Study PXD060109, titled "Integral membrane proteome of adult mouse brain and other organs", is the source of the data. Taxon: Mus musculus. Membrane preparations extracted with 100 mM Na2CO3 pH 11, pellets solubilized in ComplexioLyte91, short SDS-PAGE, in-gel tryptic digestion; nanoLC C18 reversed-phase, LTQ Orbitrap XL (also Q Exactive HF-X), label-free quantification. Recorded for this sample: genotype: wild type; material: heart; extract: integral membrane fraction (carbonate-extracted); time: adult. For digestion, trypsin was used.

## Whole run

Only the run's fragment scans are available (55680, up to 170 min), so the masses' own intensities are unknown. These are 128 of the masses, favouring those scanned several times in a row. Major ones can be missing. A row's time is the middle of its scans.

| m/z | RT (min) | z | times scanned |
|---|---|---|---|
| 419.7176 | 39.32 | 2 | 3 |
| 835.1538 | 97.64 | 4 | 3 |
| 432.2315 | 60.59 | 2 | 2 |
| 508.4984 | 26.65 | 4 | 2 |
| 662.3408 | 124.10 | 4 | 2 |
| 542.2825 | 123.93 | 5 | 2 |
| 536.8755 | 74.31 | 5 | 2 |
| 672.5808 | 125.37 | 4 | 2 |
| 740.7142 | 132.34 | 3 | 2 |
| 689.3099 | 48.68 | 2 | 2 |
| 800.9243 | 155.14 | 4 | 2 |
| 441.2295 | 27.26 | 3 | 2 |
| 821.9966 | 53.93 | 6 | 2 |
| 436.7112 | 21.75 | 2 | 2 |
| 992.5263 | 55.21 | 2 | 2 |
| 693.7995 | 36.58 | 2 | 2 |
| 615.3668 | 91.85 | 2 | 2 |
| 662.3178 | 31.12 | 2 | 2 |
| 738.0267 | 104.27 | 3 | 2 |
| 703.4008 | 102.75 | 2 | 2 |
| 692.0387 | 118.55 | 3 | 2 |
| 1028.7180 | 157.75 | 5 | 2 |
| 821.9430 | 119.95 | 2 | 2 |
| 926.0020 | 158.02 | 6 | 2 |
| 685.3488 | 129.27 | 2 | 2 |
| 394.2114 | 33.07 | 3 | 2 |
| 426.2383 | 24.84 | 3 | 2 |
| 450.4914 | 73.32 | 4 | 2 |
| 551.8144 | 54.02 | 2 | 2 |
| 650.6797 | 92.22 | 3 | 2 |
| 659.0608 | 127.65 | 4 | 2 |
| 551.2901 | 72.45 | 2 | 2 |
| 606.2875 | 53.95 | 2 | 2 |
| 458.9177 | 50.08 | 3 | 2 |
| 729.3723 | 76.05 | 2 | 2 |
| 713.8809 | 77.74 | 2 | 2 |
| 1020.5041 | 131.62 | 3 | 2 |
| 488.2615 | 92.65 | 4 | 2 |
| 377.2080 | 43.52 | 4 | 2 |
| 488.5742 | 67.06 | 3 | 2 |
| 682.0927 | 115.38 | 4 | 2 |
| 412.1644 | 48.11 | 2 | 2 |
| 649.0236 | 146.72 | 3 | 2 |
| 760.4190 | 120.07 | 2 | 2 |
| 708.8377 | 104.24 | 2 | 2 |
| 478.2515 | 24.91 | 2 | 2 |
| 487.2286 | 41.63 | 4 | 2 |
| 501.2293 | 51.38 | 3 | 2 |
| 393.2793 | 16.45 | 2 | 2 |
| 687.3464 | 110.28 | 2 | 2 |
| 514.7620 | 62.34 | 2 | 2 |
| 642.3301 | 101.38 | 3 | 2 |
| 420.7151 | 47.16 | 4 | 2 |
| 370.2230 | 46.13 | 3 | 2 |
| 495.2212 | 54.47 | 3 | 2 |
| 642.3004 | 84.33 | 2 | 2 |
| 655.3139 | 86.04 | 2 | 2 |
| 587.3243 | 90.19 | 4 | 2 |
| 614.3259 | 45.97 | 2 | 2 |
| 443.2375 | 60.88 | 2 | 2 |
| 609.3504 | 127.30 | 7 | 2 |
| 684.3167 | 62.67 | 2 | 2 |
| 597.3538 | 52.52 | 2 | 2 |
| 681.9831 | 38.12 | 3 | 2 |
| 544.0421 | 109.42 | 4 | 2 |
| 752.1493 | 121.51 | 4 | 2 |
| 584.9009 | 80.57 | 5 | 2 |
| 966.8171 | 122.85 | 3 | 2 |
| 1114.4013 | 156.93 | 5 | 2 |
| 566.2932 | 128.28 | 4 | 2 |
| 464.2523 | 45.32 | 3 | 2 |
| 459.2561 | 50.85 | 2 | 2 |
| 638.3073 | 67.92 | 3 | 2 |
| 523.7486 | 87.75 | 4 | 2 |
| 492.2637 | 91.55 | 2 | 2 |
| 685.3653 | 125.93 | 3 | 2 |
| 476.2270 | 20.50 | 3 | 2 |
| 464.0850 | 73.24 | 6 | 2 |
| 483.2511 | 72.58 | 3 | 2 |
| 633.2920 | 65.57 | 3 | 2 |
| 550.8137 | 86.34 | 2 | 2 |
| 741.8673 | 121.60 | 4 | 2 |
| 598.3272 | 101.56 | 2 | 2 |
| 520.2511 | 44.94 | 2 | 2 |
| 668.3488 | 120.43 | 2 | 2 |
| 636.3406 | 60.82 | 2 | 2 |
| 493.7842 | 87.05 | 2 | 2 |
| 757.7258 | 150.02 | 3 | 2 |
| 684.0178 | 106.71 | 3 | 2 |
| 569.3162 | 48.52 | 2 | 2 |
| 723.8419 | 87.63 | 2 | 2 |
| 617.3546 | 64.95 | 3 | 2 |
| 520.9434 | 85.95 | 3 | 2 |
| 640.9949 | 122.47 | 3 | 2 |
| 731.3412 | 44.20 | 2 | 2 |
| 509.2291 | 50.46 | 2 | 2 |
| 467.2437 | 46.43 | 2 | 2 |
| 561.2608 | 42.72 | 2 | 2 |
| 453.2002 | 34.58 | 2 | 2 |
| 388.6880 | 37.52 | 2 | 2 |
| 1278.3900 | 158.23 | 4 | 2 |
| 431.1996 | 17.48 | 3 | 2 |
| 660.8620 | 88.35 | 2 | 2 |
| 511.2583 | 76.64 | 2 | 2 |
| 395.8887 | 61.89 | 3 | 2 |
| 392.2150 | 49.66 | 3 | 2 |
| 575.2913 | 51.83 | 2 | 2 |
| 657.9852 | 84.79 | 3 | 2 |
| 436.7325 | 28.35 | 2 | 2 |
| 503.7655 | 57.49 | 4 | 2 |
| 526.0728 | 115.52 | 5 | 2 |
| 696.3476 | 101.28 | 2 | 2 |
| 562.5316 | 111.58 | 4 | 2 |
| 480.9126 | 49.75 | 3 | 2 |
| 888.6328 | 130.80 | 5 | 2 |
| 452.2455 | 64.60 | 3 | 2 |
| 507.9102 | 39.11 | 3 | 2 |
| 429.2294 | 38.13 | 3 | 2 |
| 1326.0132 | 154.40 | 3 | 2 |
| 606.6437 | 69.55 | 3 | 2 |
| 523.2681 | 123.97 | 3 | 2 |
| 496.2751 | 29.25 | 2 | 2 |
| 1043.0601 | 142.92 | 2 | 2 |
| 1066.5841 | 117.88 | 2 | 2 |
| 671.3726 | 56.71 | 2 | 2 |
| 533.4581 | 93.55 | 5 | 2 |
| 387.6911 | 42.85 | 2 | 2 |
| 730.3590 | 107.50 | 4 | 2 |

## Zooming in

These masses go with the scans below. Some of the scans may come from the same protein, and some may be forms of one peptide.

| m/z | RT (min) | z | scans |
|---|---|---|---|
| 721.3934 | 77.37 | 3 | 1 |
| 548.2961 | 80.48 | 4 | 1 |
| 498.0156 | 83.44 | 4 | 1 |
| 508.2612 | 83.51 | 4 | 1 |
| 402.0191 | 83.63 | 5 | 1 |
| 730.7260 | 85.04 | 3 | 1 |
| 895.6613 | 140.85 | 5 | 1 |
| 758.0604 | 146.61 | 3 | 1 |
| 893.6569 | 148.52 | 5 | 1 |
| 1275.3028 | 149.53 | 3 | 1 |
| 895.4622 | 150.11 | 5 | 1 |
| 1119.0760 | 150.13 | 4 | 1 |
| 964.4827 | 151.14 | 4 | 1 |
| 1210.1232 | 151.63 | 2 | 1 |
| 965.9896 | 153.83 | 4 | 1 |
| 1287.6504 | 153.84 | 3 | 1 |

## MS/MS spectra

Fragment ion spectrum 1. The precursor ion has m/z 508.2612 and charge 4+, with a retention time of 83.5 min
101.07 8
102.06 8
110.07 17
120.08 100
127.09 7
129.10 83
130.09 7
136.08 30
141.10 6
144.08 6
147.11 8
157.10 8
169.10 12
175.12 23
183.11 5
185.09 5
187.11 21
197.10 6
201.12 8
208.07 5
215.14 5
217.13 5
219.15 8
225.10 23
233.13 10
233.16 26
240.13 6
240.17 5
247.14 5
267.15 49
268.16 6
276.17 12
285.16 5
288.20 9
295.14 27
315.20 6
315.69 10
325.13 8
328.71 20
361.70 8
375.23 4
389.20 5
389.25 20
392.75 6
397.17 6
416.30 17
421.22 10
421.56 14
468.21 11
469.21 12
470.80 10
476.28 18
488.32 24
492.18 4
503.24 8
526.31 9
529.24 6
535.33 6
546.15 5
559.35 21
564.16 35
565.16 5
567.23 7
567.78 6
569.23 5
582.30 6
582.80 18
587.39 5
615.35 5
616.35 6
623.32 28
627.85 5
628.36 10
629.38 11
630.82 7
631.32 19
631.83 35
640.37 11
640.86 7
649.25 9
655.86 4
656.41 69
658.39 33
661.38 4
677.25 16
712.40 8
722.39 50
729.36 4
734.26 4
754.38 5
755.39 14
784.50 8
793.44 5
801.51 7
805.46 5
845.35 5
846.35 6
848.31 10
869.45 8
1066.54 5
Ions assigned:
E immonium 102.06
H immonium 110.07
y1 175.12
a2 197.10
b2 225.10
internal PAV 268.16
y2 276.17
internal LGN 285.16
y6(2+) 328.71
y3 389.25
y7(2+) 392.75
y9(2+) 470.80
y4 488.32
y10-H2O(2+) 526.31
y10(2+) 535.33
b5-H2O 546.15
y5 559.35
b5 564.16
y12-NH3(2+) 640.37
a6 649.25
y6 656.41
b6 677.25
b7 734.26
y7 784.50
b8 848.31
Leading candidate: SHAEDLGNLEGVKPAVLTR with an aluminium ion in place of three protons (+23.958 Da) (unlocalised) (prob. 0.90)
Source protein: Band 3 anion transport protein (Slc4a1, P04919)

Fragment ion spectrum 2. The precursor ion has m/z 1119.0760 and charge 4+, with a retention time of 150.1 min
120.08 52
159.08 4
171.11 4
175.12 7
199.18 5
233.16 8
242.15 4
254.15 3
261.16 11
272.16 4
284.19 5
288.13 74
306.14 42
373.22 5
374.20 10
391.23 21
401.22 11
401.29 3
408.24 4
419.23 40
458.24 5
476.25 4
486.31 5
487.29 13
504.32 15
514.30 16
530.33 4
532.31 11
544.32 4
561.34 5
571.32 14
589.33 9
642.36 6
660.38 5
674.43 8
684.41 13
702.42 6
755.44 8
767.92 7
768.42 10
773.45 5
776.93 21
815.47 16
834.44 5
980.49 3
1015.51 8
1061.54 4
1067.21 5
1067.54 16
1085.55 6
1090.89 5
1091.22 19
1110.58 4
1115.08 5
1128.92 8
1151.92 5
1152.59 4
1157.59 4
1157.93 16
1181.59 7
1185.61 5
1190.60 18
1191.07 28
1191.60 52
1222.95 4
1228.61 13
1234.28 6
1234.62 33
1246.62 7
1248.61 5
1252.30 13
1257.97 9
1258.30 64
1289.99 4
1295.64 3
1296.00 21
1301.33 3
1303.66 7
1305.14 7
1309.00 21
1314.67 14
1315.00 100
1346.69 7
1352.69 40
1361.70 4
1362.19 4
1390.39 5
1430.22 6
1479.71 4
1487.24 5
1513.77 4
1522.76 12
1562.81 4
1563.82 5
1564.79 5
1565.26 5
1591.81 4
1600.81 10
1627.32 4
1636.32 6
Ions assigned:
F immonium 120.08
b2 159.08
internal LG 171.11
y1 175.12
internal FL-CO 233.16
internal QI 242.15
internal SLA-H2O 254.15
internal FL 261.16
internal SLA 272.16
internal LLG 284.19
b3-H2O 288.13
b3 306.14
a4 391.23
b4-H2O 401.22
y3 401.29
y6(2+) 408.24
b4 419.23
a5 504.32
b5-H2O 514.30
y4 530.33
b5 532.31
a6 561.34
b6-H2O 571.32
b6 589.33
a7 674.43
b7-H2O 684.41
b7 702.42
b8-H2O 755.44
y12-H2O(2+) 767.92
y12-NH3(2+) 768.42
b8 773.45
y12(2+) 776.93
y6 815.47
y13(2+) 834.44
y15(2+) 980.49
y26(3+) 1067.21
y26(3+) 13C 1067.54
y27(3+) 1090.89
y27(3+) 13C 1091.22
y17(2+) 1110.58
y29(3+) 1157.59
y18-H2O(2+) 1181.59
y18(2+) 1190.60
y31(3+) 1234.28
y32(3+) 1257.97
y33(3+) 1295.64
y34(3+) 1314.67
y21-NH3(2+) 1352.69
y27-NH3(2+) 1627.32
Leading candidate: GTFLLGLAETSLAGVANHLLDC(cam)FIYEDQIRPQDREELLR (prob. 0.99)
Source protein: Band 3 anion transport protein (Slc4a1, P04919)

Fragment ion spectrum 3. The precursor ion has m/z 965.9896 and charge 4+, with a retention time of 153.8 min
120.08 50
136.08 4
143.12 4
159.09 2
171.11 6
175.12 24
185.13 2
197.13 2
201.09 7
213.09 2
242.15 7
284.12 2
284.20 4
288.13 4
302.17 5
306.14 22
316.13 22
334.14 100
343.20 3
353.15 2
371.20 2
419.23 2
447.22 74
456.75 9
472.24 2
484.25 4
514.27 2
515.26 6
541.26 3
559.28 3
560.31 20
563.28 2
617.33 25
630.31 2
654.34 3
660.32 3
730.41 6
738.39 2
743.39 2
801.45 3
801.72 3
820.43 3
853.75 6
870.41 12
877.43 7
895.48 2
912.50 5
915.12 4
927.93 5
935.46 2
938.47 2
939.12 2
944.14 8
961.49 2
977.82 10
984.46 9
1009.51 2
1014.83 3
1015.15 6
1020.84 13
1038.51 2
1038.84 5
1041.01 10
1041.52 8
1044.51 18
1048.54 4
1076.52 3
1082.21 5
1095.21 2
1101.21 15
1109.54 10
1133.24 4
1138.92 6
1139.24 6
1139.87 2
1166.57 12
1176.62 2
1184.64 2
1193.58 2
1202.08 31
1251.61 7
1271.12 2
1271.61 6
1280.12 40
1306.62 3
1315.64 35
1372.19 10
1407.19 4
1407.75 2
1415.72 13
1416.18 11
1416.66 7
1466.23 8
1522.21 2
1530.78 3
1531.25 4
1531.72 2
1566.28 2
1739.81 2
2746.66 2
Ions assigned:
F immonium 120.08
Y immonium 136.08
internal LG-CO 143.12
internal LG 171.11
y1 175.12
internal LA 185.13
internal AE 201.09
internal QI 242.15
internal LLG 284.20
internal TSL 302.17
a3 306.14
b3-H2O 316.13
b3 334.14
internal GLAE 371.20
a4 419.23
b4 447.22
y7(2+) 456.75
y8(2+) 514.27
y4 515.26
b5 560.31
b6 617.33
y10(2+) 660.32
b7 730.41
b8 801.45
y19(3+) 801.72
y21(3+) 853.75
y13(2+) 870.41
y22(3+) 877.43
y7-NH3 895.48
y7 912.50
y23(3+) 915.12
y14(2+) 927.93
y24(3+) 944.14
p-H2O(4+) 961.49
y25(3+) 977.82
y15(2+) 984.46
y26(3+) 1020.84
y16(2+) 1041.01
y27(3+) 1044.51
y28(3+) 1082.21
y29(3+) 1101.21
y17(2+) 1109.54
y19-NH3(2+) 1193.58
y19(2+) 1202.08
y20(2+) 1251.61
y21-H2O(2+) 1271.12
y21-NH3(2+) 1271.61
y21(2+) 1280.12
y22-H2O(2+) 1306.62
y22(2+) 1315.64
y23(2+) 1372.19
y24-NH3(2+) 1407.19
y25(2+) 1466.23
y27(2+) 1566.28
y13 1739.81
Leading candidate: (fo)-GTFLLGLAETSLAGVANHLLDC(cam)FIYEDQIRPQDR (prob. 0.85)
Source protein: Band 3 anion transport protein (Slc4a1, P04919)

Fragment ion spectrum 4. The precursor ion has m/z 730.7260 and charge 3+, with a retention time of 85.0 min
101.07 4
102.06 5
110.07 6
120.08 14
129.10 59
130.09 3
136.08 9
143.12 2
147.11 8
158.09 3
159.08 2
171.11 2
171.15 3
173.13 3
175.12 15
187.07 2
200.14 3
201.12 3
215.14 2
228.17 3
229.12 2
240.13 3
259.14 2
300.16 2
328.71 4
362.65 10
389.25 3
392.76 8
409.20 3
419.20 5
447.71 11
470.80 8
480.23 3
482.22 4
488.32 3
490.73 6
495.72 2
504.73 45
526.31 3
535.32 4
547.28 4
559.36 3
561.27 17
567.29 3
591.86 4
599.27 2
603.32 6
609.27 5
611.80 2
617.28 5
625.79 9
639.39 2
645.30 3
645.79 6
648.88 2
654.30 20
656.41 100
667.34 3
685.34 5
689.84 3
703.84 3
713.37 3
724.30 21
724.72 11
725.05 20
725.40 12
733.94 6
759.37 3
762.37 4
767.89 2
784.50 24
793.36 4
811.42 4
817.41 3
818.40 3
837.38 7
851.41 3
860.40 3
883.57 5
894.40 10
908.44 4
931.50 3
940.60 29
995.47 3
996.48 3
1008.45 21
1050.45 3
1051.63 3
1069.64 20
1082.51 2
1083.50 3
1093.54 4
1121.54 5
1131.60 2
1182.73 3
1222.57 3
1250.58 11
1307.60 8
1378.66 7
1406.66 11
Against scan 1, this peptide measures about 160.14 Da heavier. The peaks in common include scan 1's y4, y5, y6, y6(2+), y7, y7(2+), y9(2+) and y10(2+). Shifted by that mass: that scan's b5 to 724.30 (b6 here), b6 to 837.38 (b7 here), b7 to 894.40 (b8 here), b8 to 1008.45 (b9 here).
Ions assigned:
E immonium 102.06
H immonium 110.07
internal LG-CO 143.12
y1-NH3 158.09
internal EG-CO 159.08
internal LG 171.11
y1 175.12
internal EG 187.07
internal DL-CO 201.12
internal LT 215.14
internal VK 228.17
internal DL 229.12
y2-NH3 259.14
internal LEG 300.16
y6(2+) 328.71
b6(2+) 362.65
y3 389.25
y7(2+) 392.76
b3 409.20
b7(2+) 419.20
b8(2+) 447.71
y9(2+) 470.80
b4 480.23
y4 488.32
b9-H2O(2+) 495.72
b9(2+) 504.73
y10-H2O(2+) 526.31
y10(2+) 535.32
y5 559.36
b10(2+) 561.27
y11(2+) 591.86
b5 609.27
b11-NH3(2+) 617.28
b11(2+) 625.79
y6-NH3 639.39
b12-H2O(2+) 645.30
b12-NH3(2+) 645.79
y12(2+) 648.88
b12(2+) 654.30
y6 656.41
b13(2+) 703.84
b6 724.30
p-H2O(3+) 724.72
p-NH3(3+) 725.05
y14(2+) 733.94
b14-NH3(2+) 759.37
b14(2+) 767.89
y7 784.50
b7 837.38
y8 883.57
b8 894.40
y9 940.60
b9 1008.45
y10-H2O 1051.63
y10 1069.64
a10 1093.54
b10 1121.54
y11 1182.73
a11 1222.57
b11 1250.58
b12 1307.60
b13 1406.66
Leading candidate: RS(fo)HAEDLGNLEGVKPAVLTR (prob. 0.55); or (fo)-RSHAEDLGNLEGVKPAVLTR (prob. 0.30)
The doubt is over which residue is modified.
Source protein: Band 3 anion transport protein (Slc4a1, P04919)

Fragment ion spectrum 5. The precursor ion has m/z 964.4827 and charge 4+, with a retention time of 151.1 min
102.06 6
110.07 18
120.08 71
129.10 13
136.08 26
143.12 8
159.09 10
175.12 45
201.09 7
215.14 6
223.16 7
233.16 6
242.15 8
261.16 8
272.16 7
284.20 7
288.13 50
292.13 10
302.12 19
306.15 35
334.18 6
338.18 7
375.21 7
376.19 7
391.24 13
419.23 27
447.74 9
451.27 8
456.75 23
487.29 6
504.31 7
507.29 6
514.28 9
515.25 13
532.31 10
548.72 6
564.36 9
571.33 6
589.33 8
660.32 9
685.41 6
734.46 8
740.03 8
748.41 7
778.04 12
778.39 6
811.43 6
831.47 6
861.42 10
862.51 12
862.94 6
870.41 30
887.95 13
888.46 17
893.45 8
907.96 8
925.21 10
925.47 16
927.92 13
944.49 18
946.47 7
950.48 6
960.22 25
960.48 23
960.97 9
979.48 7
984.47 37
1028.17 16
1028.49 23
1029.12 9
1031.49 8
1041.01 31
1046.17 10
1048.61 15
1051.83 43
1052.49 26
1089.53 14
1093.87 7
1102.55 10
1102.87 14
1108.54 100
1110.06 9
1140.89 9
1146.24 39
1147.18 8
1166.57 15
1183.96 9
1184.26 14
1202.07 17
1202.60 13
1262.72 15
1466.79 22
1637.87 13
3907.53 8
Relative to scan 3, this peptide measures about 6.03 Da lighter. Shared peaks include scan 3's y4, y7(2+), y10(2+), y13(2+), y14(2+), y15(2+), y16(2+) and y19(2+).
Ions assigned:
E immonium 102.06
H immonium 110.07
F immonium 120.08
Y immonium 136.08
y1 175.12
internal FL-CO 233.16
internal QI 242.15
internal FL 261.16
internal SLA 272.16
internal LLG 284.20
b3-H2O 288.13
b3 306.15
a4 391.24
b4 419.23
y7-H2O(2+) 447.74
y7(2+) 456.75
a5 504.31
y4 515.25
b5 532.31
b6-H2O 571.33
b6 589.33
y10(2+) 660.32
y17(3+) 740.03
y18(3+) 778.04
y13-H2O(2+) 861.42
y13(2+) 870.41
b18(2+) 887.95
b18(2+) 13C 888.46
y14(2+) 927.92
b19(2+) 944.49
p-NH3(4+) 960.22
p-NH3(4+) 13C 960.48
y15(2+) 984.47
y26(3+) 1028.17
y16(2+) 1041.01
y27(3+) 1051.83
y28(3+) 1089.53
y29(3+) 1108.54
y30(3+) 1146.24
y18(2+) 1166.57
y19(2+) 1202.07
b17 1637.87
Leading candidate: GTFLLGLAETSLAGVANHLLDC(cam)FIYEDQIRPQDR, carrying a sodium ion in place of a proton (+21.982 Da) at an undetermined site (prob. 0.90)
Source protein: Band 3 anion transport protein (Slc4a1, P04919)

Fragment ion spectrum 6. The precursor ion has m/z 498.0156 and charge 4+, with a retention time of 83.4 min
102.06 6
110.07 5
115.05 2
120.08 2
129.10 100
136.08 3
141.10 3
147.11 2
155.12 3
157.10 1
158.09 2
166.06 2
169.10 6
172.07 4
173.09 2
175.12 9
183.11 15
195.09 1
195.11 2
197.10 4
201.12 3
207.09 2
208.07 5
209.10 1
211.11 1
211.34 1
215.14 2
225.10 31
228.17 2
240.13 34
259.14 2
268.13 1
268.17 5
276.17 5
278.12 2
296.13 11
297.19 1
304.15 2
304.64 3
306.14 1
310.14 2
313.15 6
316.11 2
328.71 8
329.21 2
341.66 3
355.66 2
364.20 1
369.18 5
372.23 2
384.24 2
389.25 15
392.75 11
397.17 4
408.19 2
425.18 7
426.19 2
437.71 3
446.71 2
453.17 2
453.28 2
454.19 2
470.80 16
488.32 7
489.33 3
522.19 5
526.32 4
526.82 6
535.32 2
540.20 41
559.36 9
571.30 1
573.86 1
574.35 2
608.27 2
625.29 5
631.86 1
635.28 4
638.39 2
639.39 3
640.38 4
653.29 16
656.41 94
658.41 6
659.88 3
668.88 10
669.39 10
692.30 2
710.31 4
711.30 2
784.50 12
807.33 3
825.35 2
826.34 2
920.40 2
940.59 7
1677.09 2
Compared with scan 1, this peptide measures about 40.98 Da lighter. Shared peaks include scan 1's y4, y5, y6, y6(2+), y7, y7(2+), y9(2+) and y10(2+). Shifted by that mass: that scan's b8 to 807.33.
Ions assigned:
E immonium 102.06
H immonium 110.07
internal GV-CO 129.10
internal PA-CO 141.10
internal GV 157.10
y1-NH3 158.09
internal PA 169.10
y1 175.12
internal N(-nh3)L-CO 183.11
a2 197.10
b2-H2O 207.09
internal HA 209.10
internal N(-nh3)L 211.11
internal LT 215.14
b2 225.10
internal VK 228.17
y2-NH3 259.14
internal LGN(-nh3) 268.13
internal PAV 268.17
y2 276.17
b3-H2O 278.12
b3 296.13
internal KPA 297.19
internal AED 316.11
y6(2+) 328.71
b7(2+) 355.66
y3-NH3 372.23
y7-NH3(2+) 384.24
y3 389.25
y7(2+) 392.75
internal GN(-nh3)LE 397.17
b4 425.18
internal HAED 453.17
y9(2+) 470.80
y4 488.32
b5-H2O 522.19
y10-H2O(2+) 526.32
y10(2+) 535.32
b5 540.20
y5 559.36
a6 625.29
y12-NH3(2+) 631.86
b6-H2O 635.28
y6-H2O 638.39
y6-NH3 639.39
y12(2+) 640.38
b6 653.29
y6 656.41
y13-H2O(2+) 659.88
y13(2+) 668.88
y13(2+) 13C 669.39
b7-H2O 692.30
b7 710.31
y7 784.50
b8 807.33
b9 920.40
y9 940.59
Leading candidate: SHAEDLGN(-nh3)LEGVKPAVLTR (prob. 0.75)
Source protein: Band 3 anion transport protein (Slc4a1, P04919), if the peptide is right

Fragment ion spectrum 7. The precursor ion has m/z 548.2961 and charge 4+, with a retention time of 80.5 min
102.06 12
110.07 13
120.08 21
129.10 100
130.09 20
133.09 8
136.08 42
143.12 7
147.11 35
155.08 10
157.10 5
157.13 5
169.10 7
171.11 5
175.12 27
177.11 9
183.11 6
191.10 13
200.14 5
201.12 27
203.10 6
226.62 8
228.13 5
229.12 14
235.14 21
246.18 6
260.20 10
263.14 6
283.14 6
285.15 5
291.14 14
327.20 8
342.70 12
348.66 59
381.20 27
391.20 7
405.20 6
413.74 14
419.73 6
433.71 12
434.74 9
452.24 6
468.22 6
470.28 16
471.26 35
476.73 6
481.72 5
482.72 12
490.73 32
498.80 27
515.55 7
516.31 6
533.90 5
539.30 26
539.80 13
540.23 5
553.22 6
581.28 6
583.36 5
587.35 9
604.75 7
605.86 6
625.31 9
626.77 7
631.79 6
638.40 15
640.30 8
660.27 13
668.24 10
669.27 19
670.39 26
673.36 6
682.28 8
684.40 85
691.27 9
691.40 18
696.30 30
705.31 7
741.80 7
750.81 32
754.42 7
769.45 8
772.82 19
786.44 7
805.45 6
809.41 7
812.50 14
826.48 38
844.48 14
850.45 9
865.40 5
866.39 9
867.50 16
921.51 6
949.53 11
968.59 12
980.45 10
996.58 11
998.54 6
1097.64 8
Ions assigned:
E immonium 102.06
H immonium 110.07
y1 175.12
b3(2+) 191.10
b4(2+) 226.62
internal LGN 285.15
b5(2+) 291.14
y6(2+) 342.70
b6(2+) 348.66
b3 381.20
b7(2+) 405.20
b8(2+) 433.71
b4 452.24
b9-H2O(2+) 481.72
b9(2+) 490.73
y4 516.31
b5 581.28
y5 587.35
y11(2+) 605.86
b12-NH3(2+) 631.79
b12(2+) 640.30
y6 684.40
b6 696.30
y15(2+) 805.45
y7 812.50
y9 968.59
b9 980.45
y10 1097.64
Leading candidate: RSHAEDLGNLEGVKPAVLT(fo)R (prob. 0.85)
Source protein: Band 3 anion transport protein (Slc4a1, P04919)

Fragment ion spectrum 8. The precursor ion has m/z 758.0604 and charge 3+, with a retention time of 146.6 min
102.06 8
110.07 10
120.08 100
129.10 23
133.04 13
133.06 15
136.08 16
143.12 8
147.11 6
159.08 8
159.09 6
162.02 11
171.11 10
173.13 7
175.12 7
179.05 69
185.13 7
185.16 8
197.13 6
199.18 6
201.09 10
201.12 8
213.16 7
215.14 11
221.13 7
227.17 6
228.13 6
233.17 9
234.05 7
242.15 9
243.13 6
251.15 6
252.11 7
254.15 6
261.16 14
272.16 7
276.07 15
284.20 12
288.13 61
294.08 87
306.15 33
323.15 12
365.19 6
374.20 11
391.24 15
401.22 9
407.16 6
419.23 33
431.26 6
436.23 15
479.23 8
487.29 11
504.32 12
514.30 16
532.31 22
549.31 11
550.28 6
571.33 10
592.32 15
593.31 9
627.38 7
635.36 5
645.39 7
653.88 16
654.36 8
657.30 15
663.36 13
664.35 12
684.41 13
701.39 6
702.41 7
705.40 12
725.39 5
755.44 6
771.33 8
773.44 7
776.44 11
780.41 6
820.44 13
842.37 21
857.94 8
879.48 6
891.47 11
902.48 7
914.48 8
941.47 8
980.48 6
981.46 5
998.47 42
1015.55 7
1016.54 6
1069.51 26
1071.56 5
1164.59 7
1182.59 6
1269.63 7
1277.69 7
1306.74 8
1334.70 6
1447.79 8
Relative to scan 2, this peptide measures about 2201.12 Da lighter. The peaks in common include that scan's b2, b3, b4, b5 and b7.
Ions assigned:
E immonium 102.06
H immonium 110.07
F immonium 120.08
C(cam) immonium 133.04
internal LG-CO 143.12
b2 159.08
internal LG 171.11
internal SL-CO 173.13
y1 179.05
internal LA 185.13
internal LL-CO 199.18
internal AE 201.09
internal SL 201.12
internal LL 227.17
internal AGV 228.13
internal FL-CO 233.17
internal GLA 242.15
internal HL 251.15
internal NH 252.11
internal SLA-H2O 254.15
internal FL 261.16
internal SLA 272.16
y2-H2O 276.07
internal LLG 284.20
b3-H2O 288.13
y2 294.08
b3 306.15
internal ANH 323.15
internal NHL 365.19
b4-H2O 401.22
y3 407.16
b4 419.23
internal FLLG 431.26
internal ANHL 436.23
a5 504.32
b5-H2O 514.30
b5 532.31
b6-H2O 571.33
y5 657.30
b7-H2O 684.41
b7 702.41
b8-H2O 755.44
y7 842.37
y9 998.47
y10 1069.51
y11-H2O 1164.59
y11 1182.59
y12 1269.63
Leading candidate: GTFLLGLAETSLAGVANHLLDC(cam) (prob. 0.99)
Source protein: Band 3 anion transport protein (Slc4a1, P04919)

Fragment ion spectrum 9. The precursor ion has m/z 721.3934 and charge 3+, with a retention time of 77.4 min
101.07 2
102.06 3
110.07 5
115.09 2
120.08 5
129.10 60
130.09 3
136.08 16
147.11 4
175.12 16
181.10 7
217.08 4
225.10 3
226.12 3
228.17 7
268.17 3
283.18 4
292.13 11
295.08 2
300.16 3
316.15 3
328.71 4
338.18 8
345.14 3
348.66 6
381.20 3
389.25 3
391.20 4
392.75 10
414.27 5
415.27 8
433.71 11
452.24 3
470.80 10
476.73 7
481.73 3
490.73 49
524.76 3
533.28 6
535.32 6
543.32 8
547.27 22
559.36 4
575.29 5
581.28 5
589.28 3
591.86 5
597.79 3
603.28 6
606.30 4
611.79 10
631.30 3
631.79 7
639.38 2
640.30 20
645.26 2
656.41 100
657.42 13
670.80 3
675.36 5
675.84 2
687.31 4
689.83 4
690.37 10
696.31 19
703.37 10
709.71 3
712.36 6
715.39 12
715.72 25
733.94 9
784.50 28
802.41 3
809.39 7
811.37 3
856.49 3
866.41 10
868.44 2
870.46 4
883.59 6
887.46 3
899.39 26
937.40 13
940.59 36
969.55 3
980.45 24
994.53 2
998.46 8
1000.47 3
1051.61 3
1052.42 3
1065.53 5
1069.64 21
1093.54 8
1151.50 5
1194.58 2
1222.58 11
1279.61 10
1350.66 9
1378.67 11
Against scan 7, the neutral mass is about 28.00 Da lighter. Shared peaks include that scan's b5, b6, b6(2+), b8(2+), b9, b9(2+), b12(2+) and y1. Moved by the same mass, divided by the ion's charge: that scan's y5 to 559.36, y6 to 656.41, y6(2+) to 328.71, y7 to 784.50, y9 to 940.59.
Ions assigned:
E immonium 102.06
H immonium 110.07
y1 175.12
internal SH 225.10
internal VK 228.17
internal PAV 268.17
internal LEG 300.16
y6(2+) 328.71
b6(2+) 348.66
b3 381.20
y3 389.25
y7(2+) 392.75
b8(2+) 433.71
b4 452.24
y9(2+) 470.80
b9-H2O(2+) 481.73
b9(2+) 490.73
y10(2+) 535.32
b10(2+) 547.27
y5 559.36
b5 581.28
y11(2+) 591.86
b11-NH3(2+) 603.28
b11(2+) 611.79
b12-H2O(2+) 631.30
b12-NH3(2+) 631.79
y6-NH3 639.38
b12(2+) 640.30
y6 656.41
b13(2+) 689.83
b6 696.31
p-H2O(3+) 715.39
p-NH3(3+) 715.72
y14(2+) 733.94
y7 784.50
b15(2+) 802.41
b7 809.39
b8 866.41
b17(2+) 887.46
y9 940.59
b9 980.45
b19(2+) 994.53
y10 1069.64
b10 1093.54
a11 1194.58
b11 1222.58
b12 1279.61
b13 1378.67
Leading candidate: RSHAEDLGNLEGVKPAVLTR (prob. 0.99)
Source protein: Band 3 anion transport protein (Slc4a1, P04919)

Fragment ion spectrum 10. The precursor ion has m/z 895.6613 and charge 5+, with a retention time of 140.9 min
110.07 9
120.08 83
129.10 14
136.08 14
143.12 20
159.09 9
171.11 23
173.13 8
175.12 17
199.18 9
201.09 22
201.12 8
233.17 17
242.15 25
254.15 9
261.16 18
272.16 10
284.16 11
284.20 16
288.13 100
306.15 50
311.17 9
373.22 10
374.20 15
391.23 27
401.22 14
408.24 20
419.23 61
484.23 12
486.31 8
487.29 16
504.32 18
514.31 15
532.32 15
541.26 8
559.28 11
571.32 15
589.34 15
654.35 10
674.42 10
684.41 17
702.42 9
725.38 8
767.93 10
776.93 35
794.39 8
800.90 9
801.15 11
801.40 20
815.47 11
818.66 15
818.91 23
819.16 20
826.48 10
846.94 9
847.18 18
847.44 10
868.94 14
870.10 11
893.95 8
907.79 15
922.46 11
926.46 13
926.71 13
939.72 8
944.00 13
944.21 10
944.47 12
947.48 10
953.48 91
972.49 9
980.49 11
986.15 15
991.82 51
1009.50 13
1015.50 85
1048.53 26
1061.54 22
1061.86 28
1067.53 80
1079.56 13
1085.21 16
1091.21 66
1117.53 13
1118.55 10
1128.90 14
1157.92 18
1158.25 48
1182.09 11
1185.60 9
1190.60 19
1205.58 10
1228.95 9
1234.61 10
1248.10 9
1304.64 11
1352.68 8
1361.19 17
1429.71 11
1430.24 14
Ions assigned:
H immonium 110.07
F immonium 120.08
Y immonium 136.08
internal LG-CO 143.12
internal LG 171.11
internal SL-CO 173.13
y1 175.12
internal AE 201.09
internal SL 201.12
internal FL-CO 233.17
internal QI 242.15
internal SLA-H2O 254.15
internal FL 261.16
internal SLA 272.16
internal LLG 284.20
b3-H2O 288.13
b3 306.15
a4 391.23
b4-H2O 401.22
y6(2+) 408.24
b4 419.23
a5 504.32
b5-H2O 514.31
b5 532.32
b6-H2O 571.32
b6 589.34
a7 674.42
b7-H2O 684.41
b7 702.42
y12-H2O(2+) 767.93
y12(2+) 776.93
y6 815.47
b18-NH3(2+) 868.94
y20(3+) 870.10
y21(3+) 907.79
y22(3+) 953.48
y15(2+) 980.49
y23(3+) 991.82
y24(3+) 1015.50
y25(3+) 1048.53
y26(3+) 1067.53
y27(3+) 1091.21
y28(3+) 1128.90
y29(3+) 1157.92
y29(3+) 13C 1158.25
y18-NH3(2+) 1182.09
y18(2+) 1190.60
y31(3+) 1234.61
y19(2+) 1248.10
y20(2+) 1304.64
y35(3+) 1352.68
y21(2+) 1361.19
y22(2+) 1429.71
Leading candidate: GTFLLGLAETSLAGVAN(deam)HLLDC(cam)FIYEDQIRPQDREELLR (prob. 0.45); or GTFLLGLAETSLAGVANHLLDC(cam)FIYEDQIRPQDREELLR at M+1 (prob. 0.40)
A deamidated peptide is hard to tell from a heavier isotope of the unmodified one.
Source protein: Band 3 anion transport protein (Slc4a1, P04919)

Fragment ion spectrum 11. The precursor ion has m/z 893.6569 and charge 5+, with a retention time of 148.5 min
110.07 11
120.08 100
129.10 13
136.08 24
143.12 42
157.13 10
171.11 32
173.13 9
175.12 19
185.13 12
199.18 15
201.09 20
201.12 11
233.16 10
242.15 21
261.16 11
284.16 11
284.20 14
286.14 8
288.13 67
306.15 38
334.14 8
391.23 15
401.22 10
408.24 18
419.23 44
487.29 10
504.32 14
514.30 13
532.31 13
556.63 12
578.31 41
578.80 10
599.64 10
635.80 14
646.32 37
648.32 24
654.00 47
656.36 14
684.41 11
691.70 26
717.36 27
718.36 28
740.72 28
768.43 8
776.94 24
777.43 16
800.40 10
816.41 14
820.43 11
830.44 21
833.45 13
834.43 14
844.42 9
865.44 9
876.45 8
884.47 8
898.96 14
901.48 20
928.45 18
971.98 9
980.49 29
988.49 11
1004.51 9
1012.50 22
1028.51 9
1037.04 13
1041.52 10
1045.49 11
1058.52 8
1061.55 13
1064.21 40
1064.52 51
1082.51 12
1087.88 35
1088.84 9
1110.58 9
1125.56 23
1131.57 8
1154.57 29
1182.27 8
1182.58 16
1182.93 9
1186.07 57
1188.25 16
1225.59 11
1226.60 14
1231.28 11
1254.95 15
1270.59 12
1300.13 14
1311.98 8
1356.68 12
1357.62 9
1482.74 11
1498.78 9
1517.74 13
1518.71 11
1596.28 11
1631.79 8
Compared with scan 2, the neutral mass is about 9.03 Da lighter. The peaks in common include that scan's b4, b5, y1, y6(2+), y12(2+), y13(2+), y15(2+) and y17(2+). Moved by the same mass, divided by the ion's charge: scan 2's y18(2+) to 1186.07, y26(3+) to 1064.21, y27(3+) to 1087.88, y29(3+) to 1154.57, y31(3+) to 1231.28.
Ions assigned:
H immonium 110.07
F immonium 120.08
Y immonium 136.08
internal LG-CO 143.12
internal LA-CO 157.13
internal LG 171.11
internal SL-CO 173.13
y1 175.12
internal LA 185.13
internal AE 201.09
internal SL 201.12
internal FL-CO 233.16
internal QI 242.15
internal FL 261.16
internal LLG 284.20
b3-H2O 288.13
b3 306.15
a4 391.23
b4-H2O 401.22
y6(2+) 408.24
b4 419.23
a5 504.32
b5-H2O 514.30
b5 532.31
y13(3+) 556.63
y9(2+) 578.31
y14(3+) 599.64
y15(3+) 654.00
y10(2+) 656.36
b7-H2O 684.41
y16(3+) 691.70
y17(3+) 740.72
y12-NH3(2+) 768.43
y12(2+) 776.94
y13(2+) 834.43
y14(2+) 898.96
y15-NH3(2+) 971.98
y15(2+) 980.49
y23(3+) 988.49
y16-NH3(2+) 1028.51
y16(2+) 1037.04
y8-NH3 1041.52
y26(3+) 1064.21
y27(3+) 1087.88
y17(2+) 1110.58
y28(3+) 1125.56
y29(3+) 1154.57
y18(2+) 1186.07
y30(3+) 1188.25
y31(3+) 1231.28
y32(3+) 1254.95
y20(2+) 1300.13
y21(2+) 1356.68
y24(2+) 1517.74
Leading candidate: GTFLLGLAETSLAGVANHLLDC(triox)FIYEDQIRPQDREELLR (prob. 0.90)
Source protein: Band 3 anion transport protein (Slc4a1, P04919)

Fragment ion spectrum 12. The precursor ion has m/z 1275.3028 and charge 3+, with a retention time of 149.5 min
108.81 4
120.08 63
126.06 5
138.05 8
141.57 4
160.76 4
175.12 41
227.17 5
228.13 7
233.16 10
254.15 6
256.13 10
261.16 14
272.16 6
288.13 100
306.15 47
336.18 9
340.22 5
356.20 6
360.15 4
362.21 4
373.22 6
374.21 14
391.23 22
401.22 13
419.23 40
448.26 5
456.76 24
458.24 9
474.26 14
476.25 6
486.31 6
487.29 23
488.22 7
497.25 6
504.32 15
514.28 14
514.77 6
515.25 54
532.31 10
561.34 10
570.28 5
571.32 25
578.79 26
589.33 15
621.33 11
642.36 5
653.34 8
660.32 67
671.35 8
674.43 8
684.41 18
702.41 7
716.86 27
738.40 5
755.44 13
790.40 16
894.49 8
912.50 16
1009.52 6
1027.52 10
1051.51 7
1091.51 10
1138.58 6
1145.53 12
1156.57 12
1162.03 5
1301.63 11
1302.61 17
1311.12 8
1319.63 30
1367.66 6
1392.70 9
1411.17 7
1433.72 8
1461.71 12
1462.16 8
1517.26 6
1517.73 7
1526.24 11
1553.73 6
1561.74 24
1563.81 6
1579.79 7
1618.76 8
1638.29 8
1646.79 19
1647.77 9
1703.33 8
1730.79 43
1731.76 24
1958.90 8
Compared with scan 11, this peptide measures about 640.36 Da lighter. Shared peaks include that scan's b3, b4, b5 and y1. Shifted by that mass, divided by the ion's charge: that scan's y10(2+) to 336.18 (y5(2+) here), y12(2+) to 456.76 (y7(2+) here), y14(2+) to 578.79 (y9(2+) here), y15(2+) to 660.32 (y10(2+) here), y16(2+) to 716.86 (y11(2+) here).
Ions assigned:
F immonium 120.08
y1 175.12
internal LL 227.17
internal AGV 228.13
internal FL-CO 233.16
internal SLA-H2O 254.15
internal FL 261.16
internal SLA 272.16
b3-H2O 288.13
b3 306.15
y5(2+) 336.18
internal TFL 362.21
a4 391.23
b4-H2O 401.22
b4 419.23
y7(2+) 456.76
y4-H2O 497.25
a5 504.32
y4 515.25
b5 532.31
a6 561.34
y9-NH3(2+) 570.28
b6-H2O 571.32
y9(2+) 578.79
b6 589.33
y5-H2O 653.34
y10(2+) 660.32
y5 671.35
a7 674.43
b7-H2O 684.41
b7 702.41
y11(2+) 716.86
b8-H2O 755.44
y12(2+) 790.40
y7-H2O 894.49
y7 912.50
y8-H2O 1009.52
y8 1027.52
y9 1156.57
y18(2+) 1162.03
y10-H2O 1301.63
y10-NH3 1302.61
y22(2+) 1311.12
y10 1319.63
y23(2+) 1367.66
y24(2+) 1411.17
y25(2+) 1461.71
y26-NH3(2+) 1517.73
y26(2+) 1526.24
y27(2+) 1561.74
y12 1579.79
y29-NH3(2+) 1638.29
y29(2+) 1646.79
y30(2+) 1703.33
y13 1730.79
y15 1958.90
Leading candidate: GTFLLGLAETSLAGVANHLLDC(triox)FIYEDQIRPQDR (prob. 0.85)
Source protein: Band 3 anion transport protein (Slc4a1, P04919)

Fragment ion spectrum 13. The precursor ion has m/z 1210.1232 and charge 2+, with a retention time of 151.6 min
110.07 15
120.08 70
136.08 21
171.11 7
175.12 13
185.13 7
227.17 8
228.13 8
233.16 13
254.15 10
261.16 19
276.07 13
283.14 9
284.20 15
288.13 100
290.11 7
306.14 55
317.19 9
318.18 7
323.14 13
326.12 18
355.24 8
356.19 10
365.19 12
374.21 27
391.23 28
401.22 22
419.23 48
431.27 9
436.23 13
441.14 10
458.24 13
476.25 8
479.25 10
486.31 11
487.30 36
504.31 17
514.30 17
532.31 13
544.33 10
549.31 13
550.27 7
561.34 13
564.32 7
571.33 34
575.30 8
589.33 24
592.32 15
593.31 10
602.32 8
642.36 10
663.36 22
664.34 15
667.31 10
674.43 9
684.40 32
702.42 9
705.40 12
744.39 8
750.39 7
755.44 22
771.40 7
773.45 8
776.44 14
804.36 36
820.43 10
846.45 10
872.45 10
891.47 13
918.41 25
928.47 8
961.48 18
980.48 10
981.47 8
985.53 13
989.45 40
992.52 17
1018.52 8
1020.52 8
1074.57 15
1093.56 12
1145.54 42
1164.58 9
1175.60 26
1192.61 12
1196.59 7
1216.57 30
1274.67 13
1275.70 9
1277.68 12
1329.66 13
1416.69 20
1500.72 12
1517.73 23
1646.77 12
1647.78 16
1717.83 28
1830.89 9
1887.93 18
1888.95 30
Against scan 8, the neutral mass is about 147.07 Da heavier. Recurring here: that scan's b3, b4, b5 and b7. Moved by the same mass: that scan's y1 to 326.12 (y2 here), y2 to 441.14 (y3 here), y5 to 804.36 (y6 here), y7 to 989.45 (y8 here), y9 to 1145.54 (y10 here).
Ions assigned:
H immonium 110.07
F immonium 120.08
internal LG 171.11
internal LA 185.13
internal LL 227.17
internal AGV 228.13
internal FL-CO 233.16
internal FL 261.16
internal DC(cam) 276.07
internal LLG 284.20
b3-H2O 288.13
b3 306.14
internal ANH 323.14
y2 326.12
internal LGLA 355.24
internal NHL 365.19
a4 391.23
b4-H2O 401.22
b4 419.23
internal ANHL 436.23
y3 441.14
a5 504.31
b5-H2O 514.30
b5 532.31
a6 561.34
b6-H2O 571.33
b6 589.33
y5 667.31
a7 674.43
b7-H2O 684.40
b7 702.42
b8-H2O 755.44
b8 773.45
y6 804.36
y7 918.41
b10-H2O 985.53
y8 989.45
y10 1145.54
y11 1216.57
y12 1329.66
y13 1416.69
y14-NH3 1500.72
y14 1517.73
y15 1646.77
y15 13C 1647.78
y16 1717.83
y17 1830.89
y18 1887.93
y18 13C 1888.95
Leading candidate: GTFLLGLAETSLAGVANHLLDC(cam)F (prob. 0.99)
Source protein: Band 3 anion transport protein (Slc4a1, P04919)

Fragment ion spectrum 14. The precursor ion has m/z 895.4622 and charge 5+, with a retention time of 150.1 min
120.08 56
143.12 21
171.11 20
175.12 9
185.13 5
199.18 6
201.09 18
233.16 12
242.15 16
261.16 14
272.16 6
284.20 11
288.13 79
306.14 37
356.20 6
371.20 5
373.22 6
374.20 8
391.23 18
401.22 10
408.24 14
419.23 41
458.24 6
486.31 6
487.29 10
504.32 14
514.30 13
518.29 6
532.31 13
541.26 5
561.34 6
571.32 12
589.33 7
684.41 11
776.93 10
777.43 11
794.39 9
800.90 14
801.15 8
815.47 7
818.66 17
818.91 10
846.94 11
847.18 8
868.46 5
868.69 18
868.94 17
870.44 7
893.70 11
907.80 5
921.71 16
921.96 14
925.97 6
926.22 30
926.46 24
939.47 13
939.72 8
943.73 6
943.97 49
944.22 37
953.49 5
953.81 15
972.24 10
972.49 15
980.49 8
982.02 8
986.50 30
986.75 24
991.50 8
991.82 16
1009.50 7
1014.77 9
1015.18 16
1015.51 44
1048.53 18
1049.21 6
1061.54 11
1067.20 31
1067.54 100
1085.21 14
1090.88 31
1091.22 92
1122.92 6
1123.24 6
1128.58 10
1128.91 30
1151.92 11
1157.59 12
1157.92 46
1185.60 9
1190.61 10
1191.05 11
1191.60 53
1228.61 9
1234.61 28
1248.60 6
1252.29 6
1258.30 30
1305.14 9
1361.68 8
Same neutral mass as scan 2, in a different charge state and at about the same time. The peaks in common include scan 2's y1, y6, y6(2+), y12(2+), y18(2+), y26(3+), y27(3+) and y29(3+).
Ions assigned:
F immonium 120.08
y1 175.12
internal GLA 242.15
internal SLA 272.16
internal LLG 284.20
b3-H2O 288.13
b3 306.14
a4 391.23
b4-H2O 401.22
y6(2+) 408.24
b4 419.23
a5 504.32
b5-H2O 514.30
y12(3+) 518.29
b5 532.31
a6 561.34
b6-H2O 571.32
b6 589.33
b7-H2O 684.41
y12(2+) 776.93
y12(2+) 13C 777.43
y6 815.47
b18-NH3(2+) 868.46
y21(3+) 907.80
y22(3+) 953.49
y23(3+) 991.50
y23(3+) 13C 991.82
y24(3+) 1015.18
y24(3+) 13C 1015.51
y26(3+) 1067.20
y26(3+) 13C 1067.54
y27(3+) 1090.88
y27(3+) 13C 1091.22
y28(3+) 1128.58
y28(3+) 13C 1128.91
y29(3+) 1157.59
y29(3+) 13C 1157.92
y18(2+) 1190.61
Leading candidate: GTFLLGLAETSLAGVANHLLDC(cam)FIYEDQIRPQDREELLR (prob. 0.90)
Source protein: Band 3 anion transport protein (Slc4a1, P04919)

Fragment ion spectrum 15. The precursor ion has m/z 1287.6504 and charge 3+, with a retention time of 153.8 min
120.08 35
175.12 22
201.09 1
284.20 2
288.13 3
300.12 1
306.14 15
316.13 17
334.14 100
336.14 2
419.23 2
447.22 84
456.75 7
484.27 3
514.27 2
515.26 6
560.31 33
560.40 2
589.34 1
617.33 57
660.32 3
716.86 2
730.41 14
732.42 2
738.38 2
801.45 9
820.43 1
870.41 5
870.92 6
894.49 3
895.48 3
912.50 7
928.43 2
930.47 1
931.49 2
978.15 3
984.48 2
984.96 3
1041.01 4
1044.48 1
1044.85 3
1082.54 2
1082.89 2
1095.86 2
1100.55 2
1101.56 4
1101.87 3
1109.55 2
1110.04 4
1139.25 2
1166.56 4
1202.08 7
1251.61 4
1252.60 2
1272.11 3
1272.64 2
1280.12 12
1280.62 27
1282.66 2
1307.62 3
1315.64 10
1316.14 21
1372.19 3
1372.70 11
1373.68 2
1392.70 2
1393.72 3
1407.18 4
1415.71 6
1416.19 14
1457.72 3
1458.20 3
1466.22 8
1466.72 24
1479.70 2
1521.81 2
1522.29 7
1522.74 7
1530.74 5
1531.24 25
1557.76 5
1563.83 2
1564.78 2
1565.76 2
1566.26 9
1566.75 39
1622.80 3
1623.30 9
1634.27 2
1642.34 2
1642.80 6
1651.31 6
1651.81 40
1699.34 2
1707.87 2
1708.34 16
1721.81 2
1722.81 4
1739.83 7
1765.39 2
The same neutral mass as scan 3, in a different charge state and at about the same time. The peaks in common include scan 3's y17(2+), y19(2+), y20(2+), y21(2+), y22(2+), y23(2+), y25(2+) and y27(2+).
Ions assigned:
F immonium 120.08
y1 175.12
y3-NH3(2+) 201.09
internal LLG 284.20
a3 306.14
b3-H2O 316.13
b3 334.14
a4 419.23
b4 447.22
y7(2+) 456.75
y8(2+) 514.27
y4 515.26
b5 560.31
b6 617.33
y10(2+) 660.32
y11(2+) 716.86
b7 730.41
b8 801.45
y13(2+) 870.41
y7-H2O 894.49
y7-NH3 895.48
y7 912.50
y15(2+) 984.48
y16(2+) 1041.01
b11-H2O 1100.55
y17(2+) 1109.55
y18(2+) 1166.56
y19(2+) 1202.08
y20(2+) 1251.61
y21(2+) 1280.12
y21(2+) 13C 1280.62
y22(2+) 1315.64
y22(2+) 13C 1316.14
y23(2+) 1372.19
y24-NH3(2+) 1407.18
y24(2+) 1415.71
y25-NH3(2+) 1457.72
y25(2+) 1466.22
b27-NH3(2+) 1466.72
y26(2+) 1530.74
y27-NH3(2+) 1557.76
y27(2+) 1566.26
y28(2+) 1622.80
y28(2+) 13C 1623.30
y29-NH3(2+) 1642.80
y29(2+) 1651.31
y30-NH3(2+) 1699.34
y30(2+) 1707.87
y13-H2O 1721.81
y13-H2O 13C 1722.81
y13 1739.83
Leading candidate: (fo)-GTFLLGLAETSLAGVANHLLDC(cam)FIYEDQIRPQDR (prob. 0.85)
Source protein: Band 3 anion transport protein (Slc4a1, P04919)

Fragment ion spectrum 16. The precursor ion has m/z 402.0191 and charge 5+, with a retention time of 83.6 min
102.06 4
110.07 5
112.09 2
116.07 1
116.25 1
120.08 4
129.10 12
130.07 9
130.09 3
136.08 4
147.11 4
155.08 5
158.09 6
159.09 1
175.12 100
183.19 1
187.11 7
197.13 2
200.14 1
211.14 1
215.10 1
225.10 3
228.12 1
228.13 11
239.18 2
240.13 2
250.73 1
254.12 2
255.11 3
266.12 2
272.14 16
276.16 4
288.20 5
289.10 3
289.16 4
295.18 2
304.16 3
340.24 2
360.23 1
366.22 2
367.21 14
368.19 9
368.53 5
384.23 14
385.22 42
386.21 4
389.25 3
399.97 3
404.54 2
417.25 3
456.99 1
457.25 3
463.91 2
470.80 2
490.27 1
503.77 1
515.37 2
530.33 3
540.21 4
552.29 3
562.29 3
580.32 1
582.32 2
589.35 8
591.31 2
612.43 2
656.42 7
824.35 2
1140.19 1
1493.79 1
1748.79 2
Compared with scan 1, this peptide measures about 23.96 Da lighter. Recurring here: that scan's b2, y1, y2, y3, y6 and y9(2+). Moved by the same mass: that scan's b5 to 540.21, b8 to 824.35.
Ions assigned:
E immonium 102.06
H immonium 110.07
R-NH3 immonium 112.09
y1-NH3 158.09
y1 175.12
b2 225.10
y2 276.16
y3 389.25
y9(2+) 470.80
b5 540.21
y6 656.42
b8 824.35
Leading candidate: SHAEDLGNLEGVKPAVLTR (prob. 0.90)
Source protein: Band 3 anion transport protein (Slc4a1, P04919)

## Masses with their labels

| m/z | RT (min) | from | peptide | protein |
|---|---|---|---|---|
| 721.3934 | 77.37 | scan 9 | RSHAEDLGNLEGVKPAVLTR | Slc4a1 |
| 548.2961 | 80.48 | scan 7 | RSHAEDLGNLEGVKPAVLT(fo)R | Slc4a1 |
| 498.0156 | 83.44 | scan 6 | SHAEDLGN(-nh3)LEGVKPAVLTR (uncertain) | Slc4a1, if the peptide is right |
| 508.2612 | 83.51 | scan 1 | SHAEDLGNLEGVKPAVLTR and an aluminium ion in place of three protons (+23.958 Da), position not fixed by the fragments | Slc4a1 |
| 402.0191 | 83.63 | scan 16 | SHAEDLGNLEGVKPAVLTR | Slc4a1 |
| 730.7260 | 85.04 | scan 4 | RS(fo)HAEDLGNLEGVKPAVLTR (site uncertain) | Slc4a1 |
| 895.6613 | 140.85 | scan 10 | GTFLLGLAETSLAGVAN(deam)HLLDC(cam)FIYEDQIRPQDREELLR (uncertain) | Slc4a1 |
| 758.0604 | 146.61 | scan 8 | GTFLLGLAETSLAGVANHLLDC(cam) | Slc4a1 |
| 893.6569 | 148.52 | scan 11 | GTFLLGLAETSLAGVANHLLDC(triox)FIYEDQIRPQDREELLR | Slc4a1 |
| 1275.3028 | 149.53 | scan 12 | GTFLLGLAETSLAGVANHLLDC(triox)FIYEDQIRPQDR | Slc4a1 |
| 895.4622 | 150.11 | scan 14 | GTFLLGLAETSLAGVANHLLDC(cam)FIYEDQIRPQDREELLR | Slc4a1 |
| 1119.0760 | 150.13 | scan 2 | GTFLLGLAETSLAGVANHLLDC(cam)FIYEDQIRPQDREELLR | Slc4a1 |
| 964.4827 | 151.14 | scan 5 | GTFLLGLAETSLAGVANHLLDC(cam)FIYEDQIRPQDR and a sodium ion in place of a proton (+21.982 Da), position not fixed by the fragments | Slc4a1 |
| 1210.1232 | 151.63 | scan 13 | GTFLLGLAETSLAGVANHLLDC(cam)F | Slc4a1 |
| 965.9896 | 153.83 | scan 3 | (fo)-GTFLLGLAETSLAGVANHLLDC(cam)FIYEDQIRPQDR | Slc4a1 |
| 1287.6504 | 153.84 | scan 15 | (fo)-GTFLLGLAETSLAGVANHLLDC(cam)FIYEDQIRPQDR | Slc4a1 |

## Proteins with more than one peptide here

- Scans 1, 2, 3, 4, 5, 7, 8, 9, 10, 11, 12, 13, 14, 15 and 16: 6 peptides of Band 3 anion transport protein (Slc4a1, P04919). These scans cover residues 131-169 and 175-194 of its 929 residues. Scan 6 may belong here too.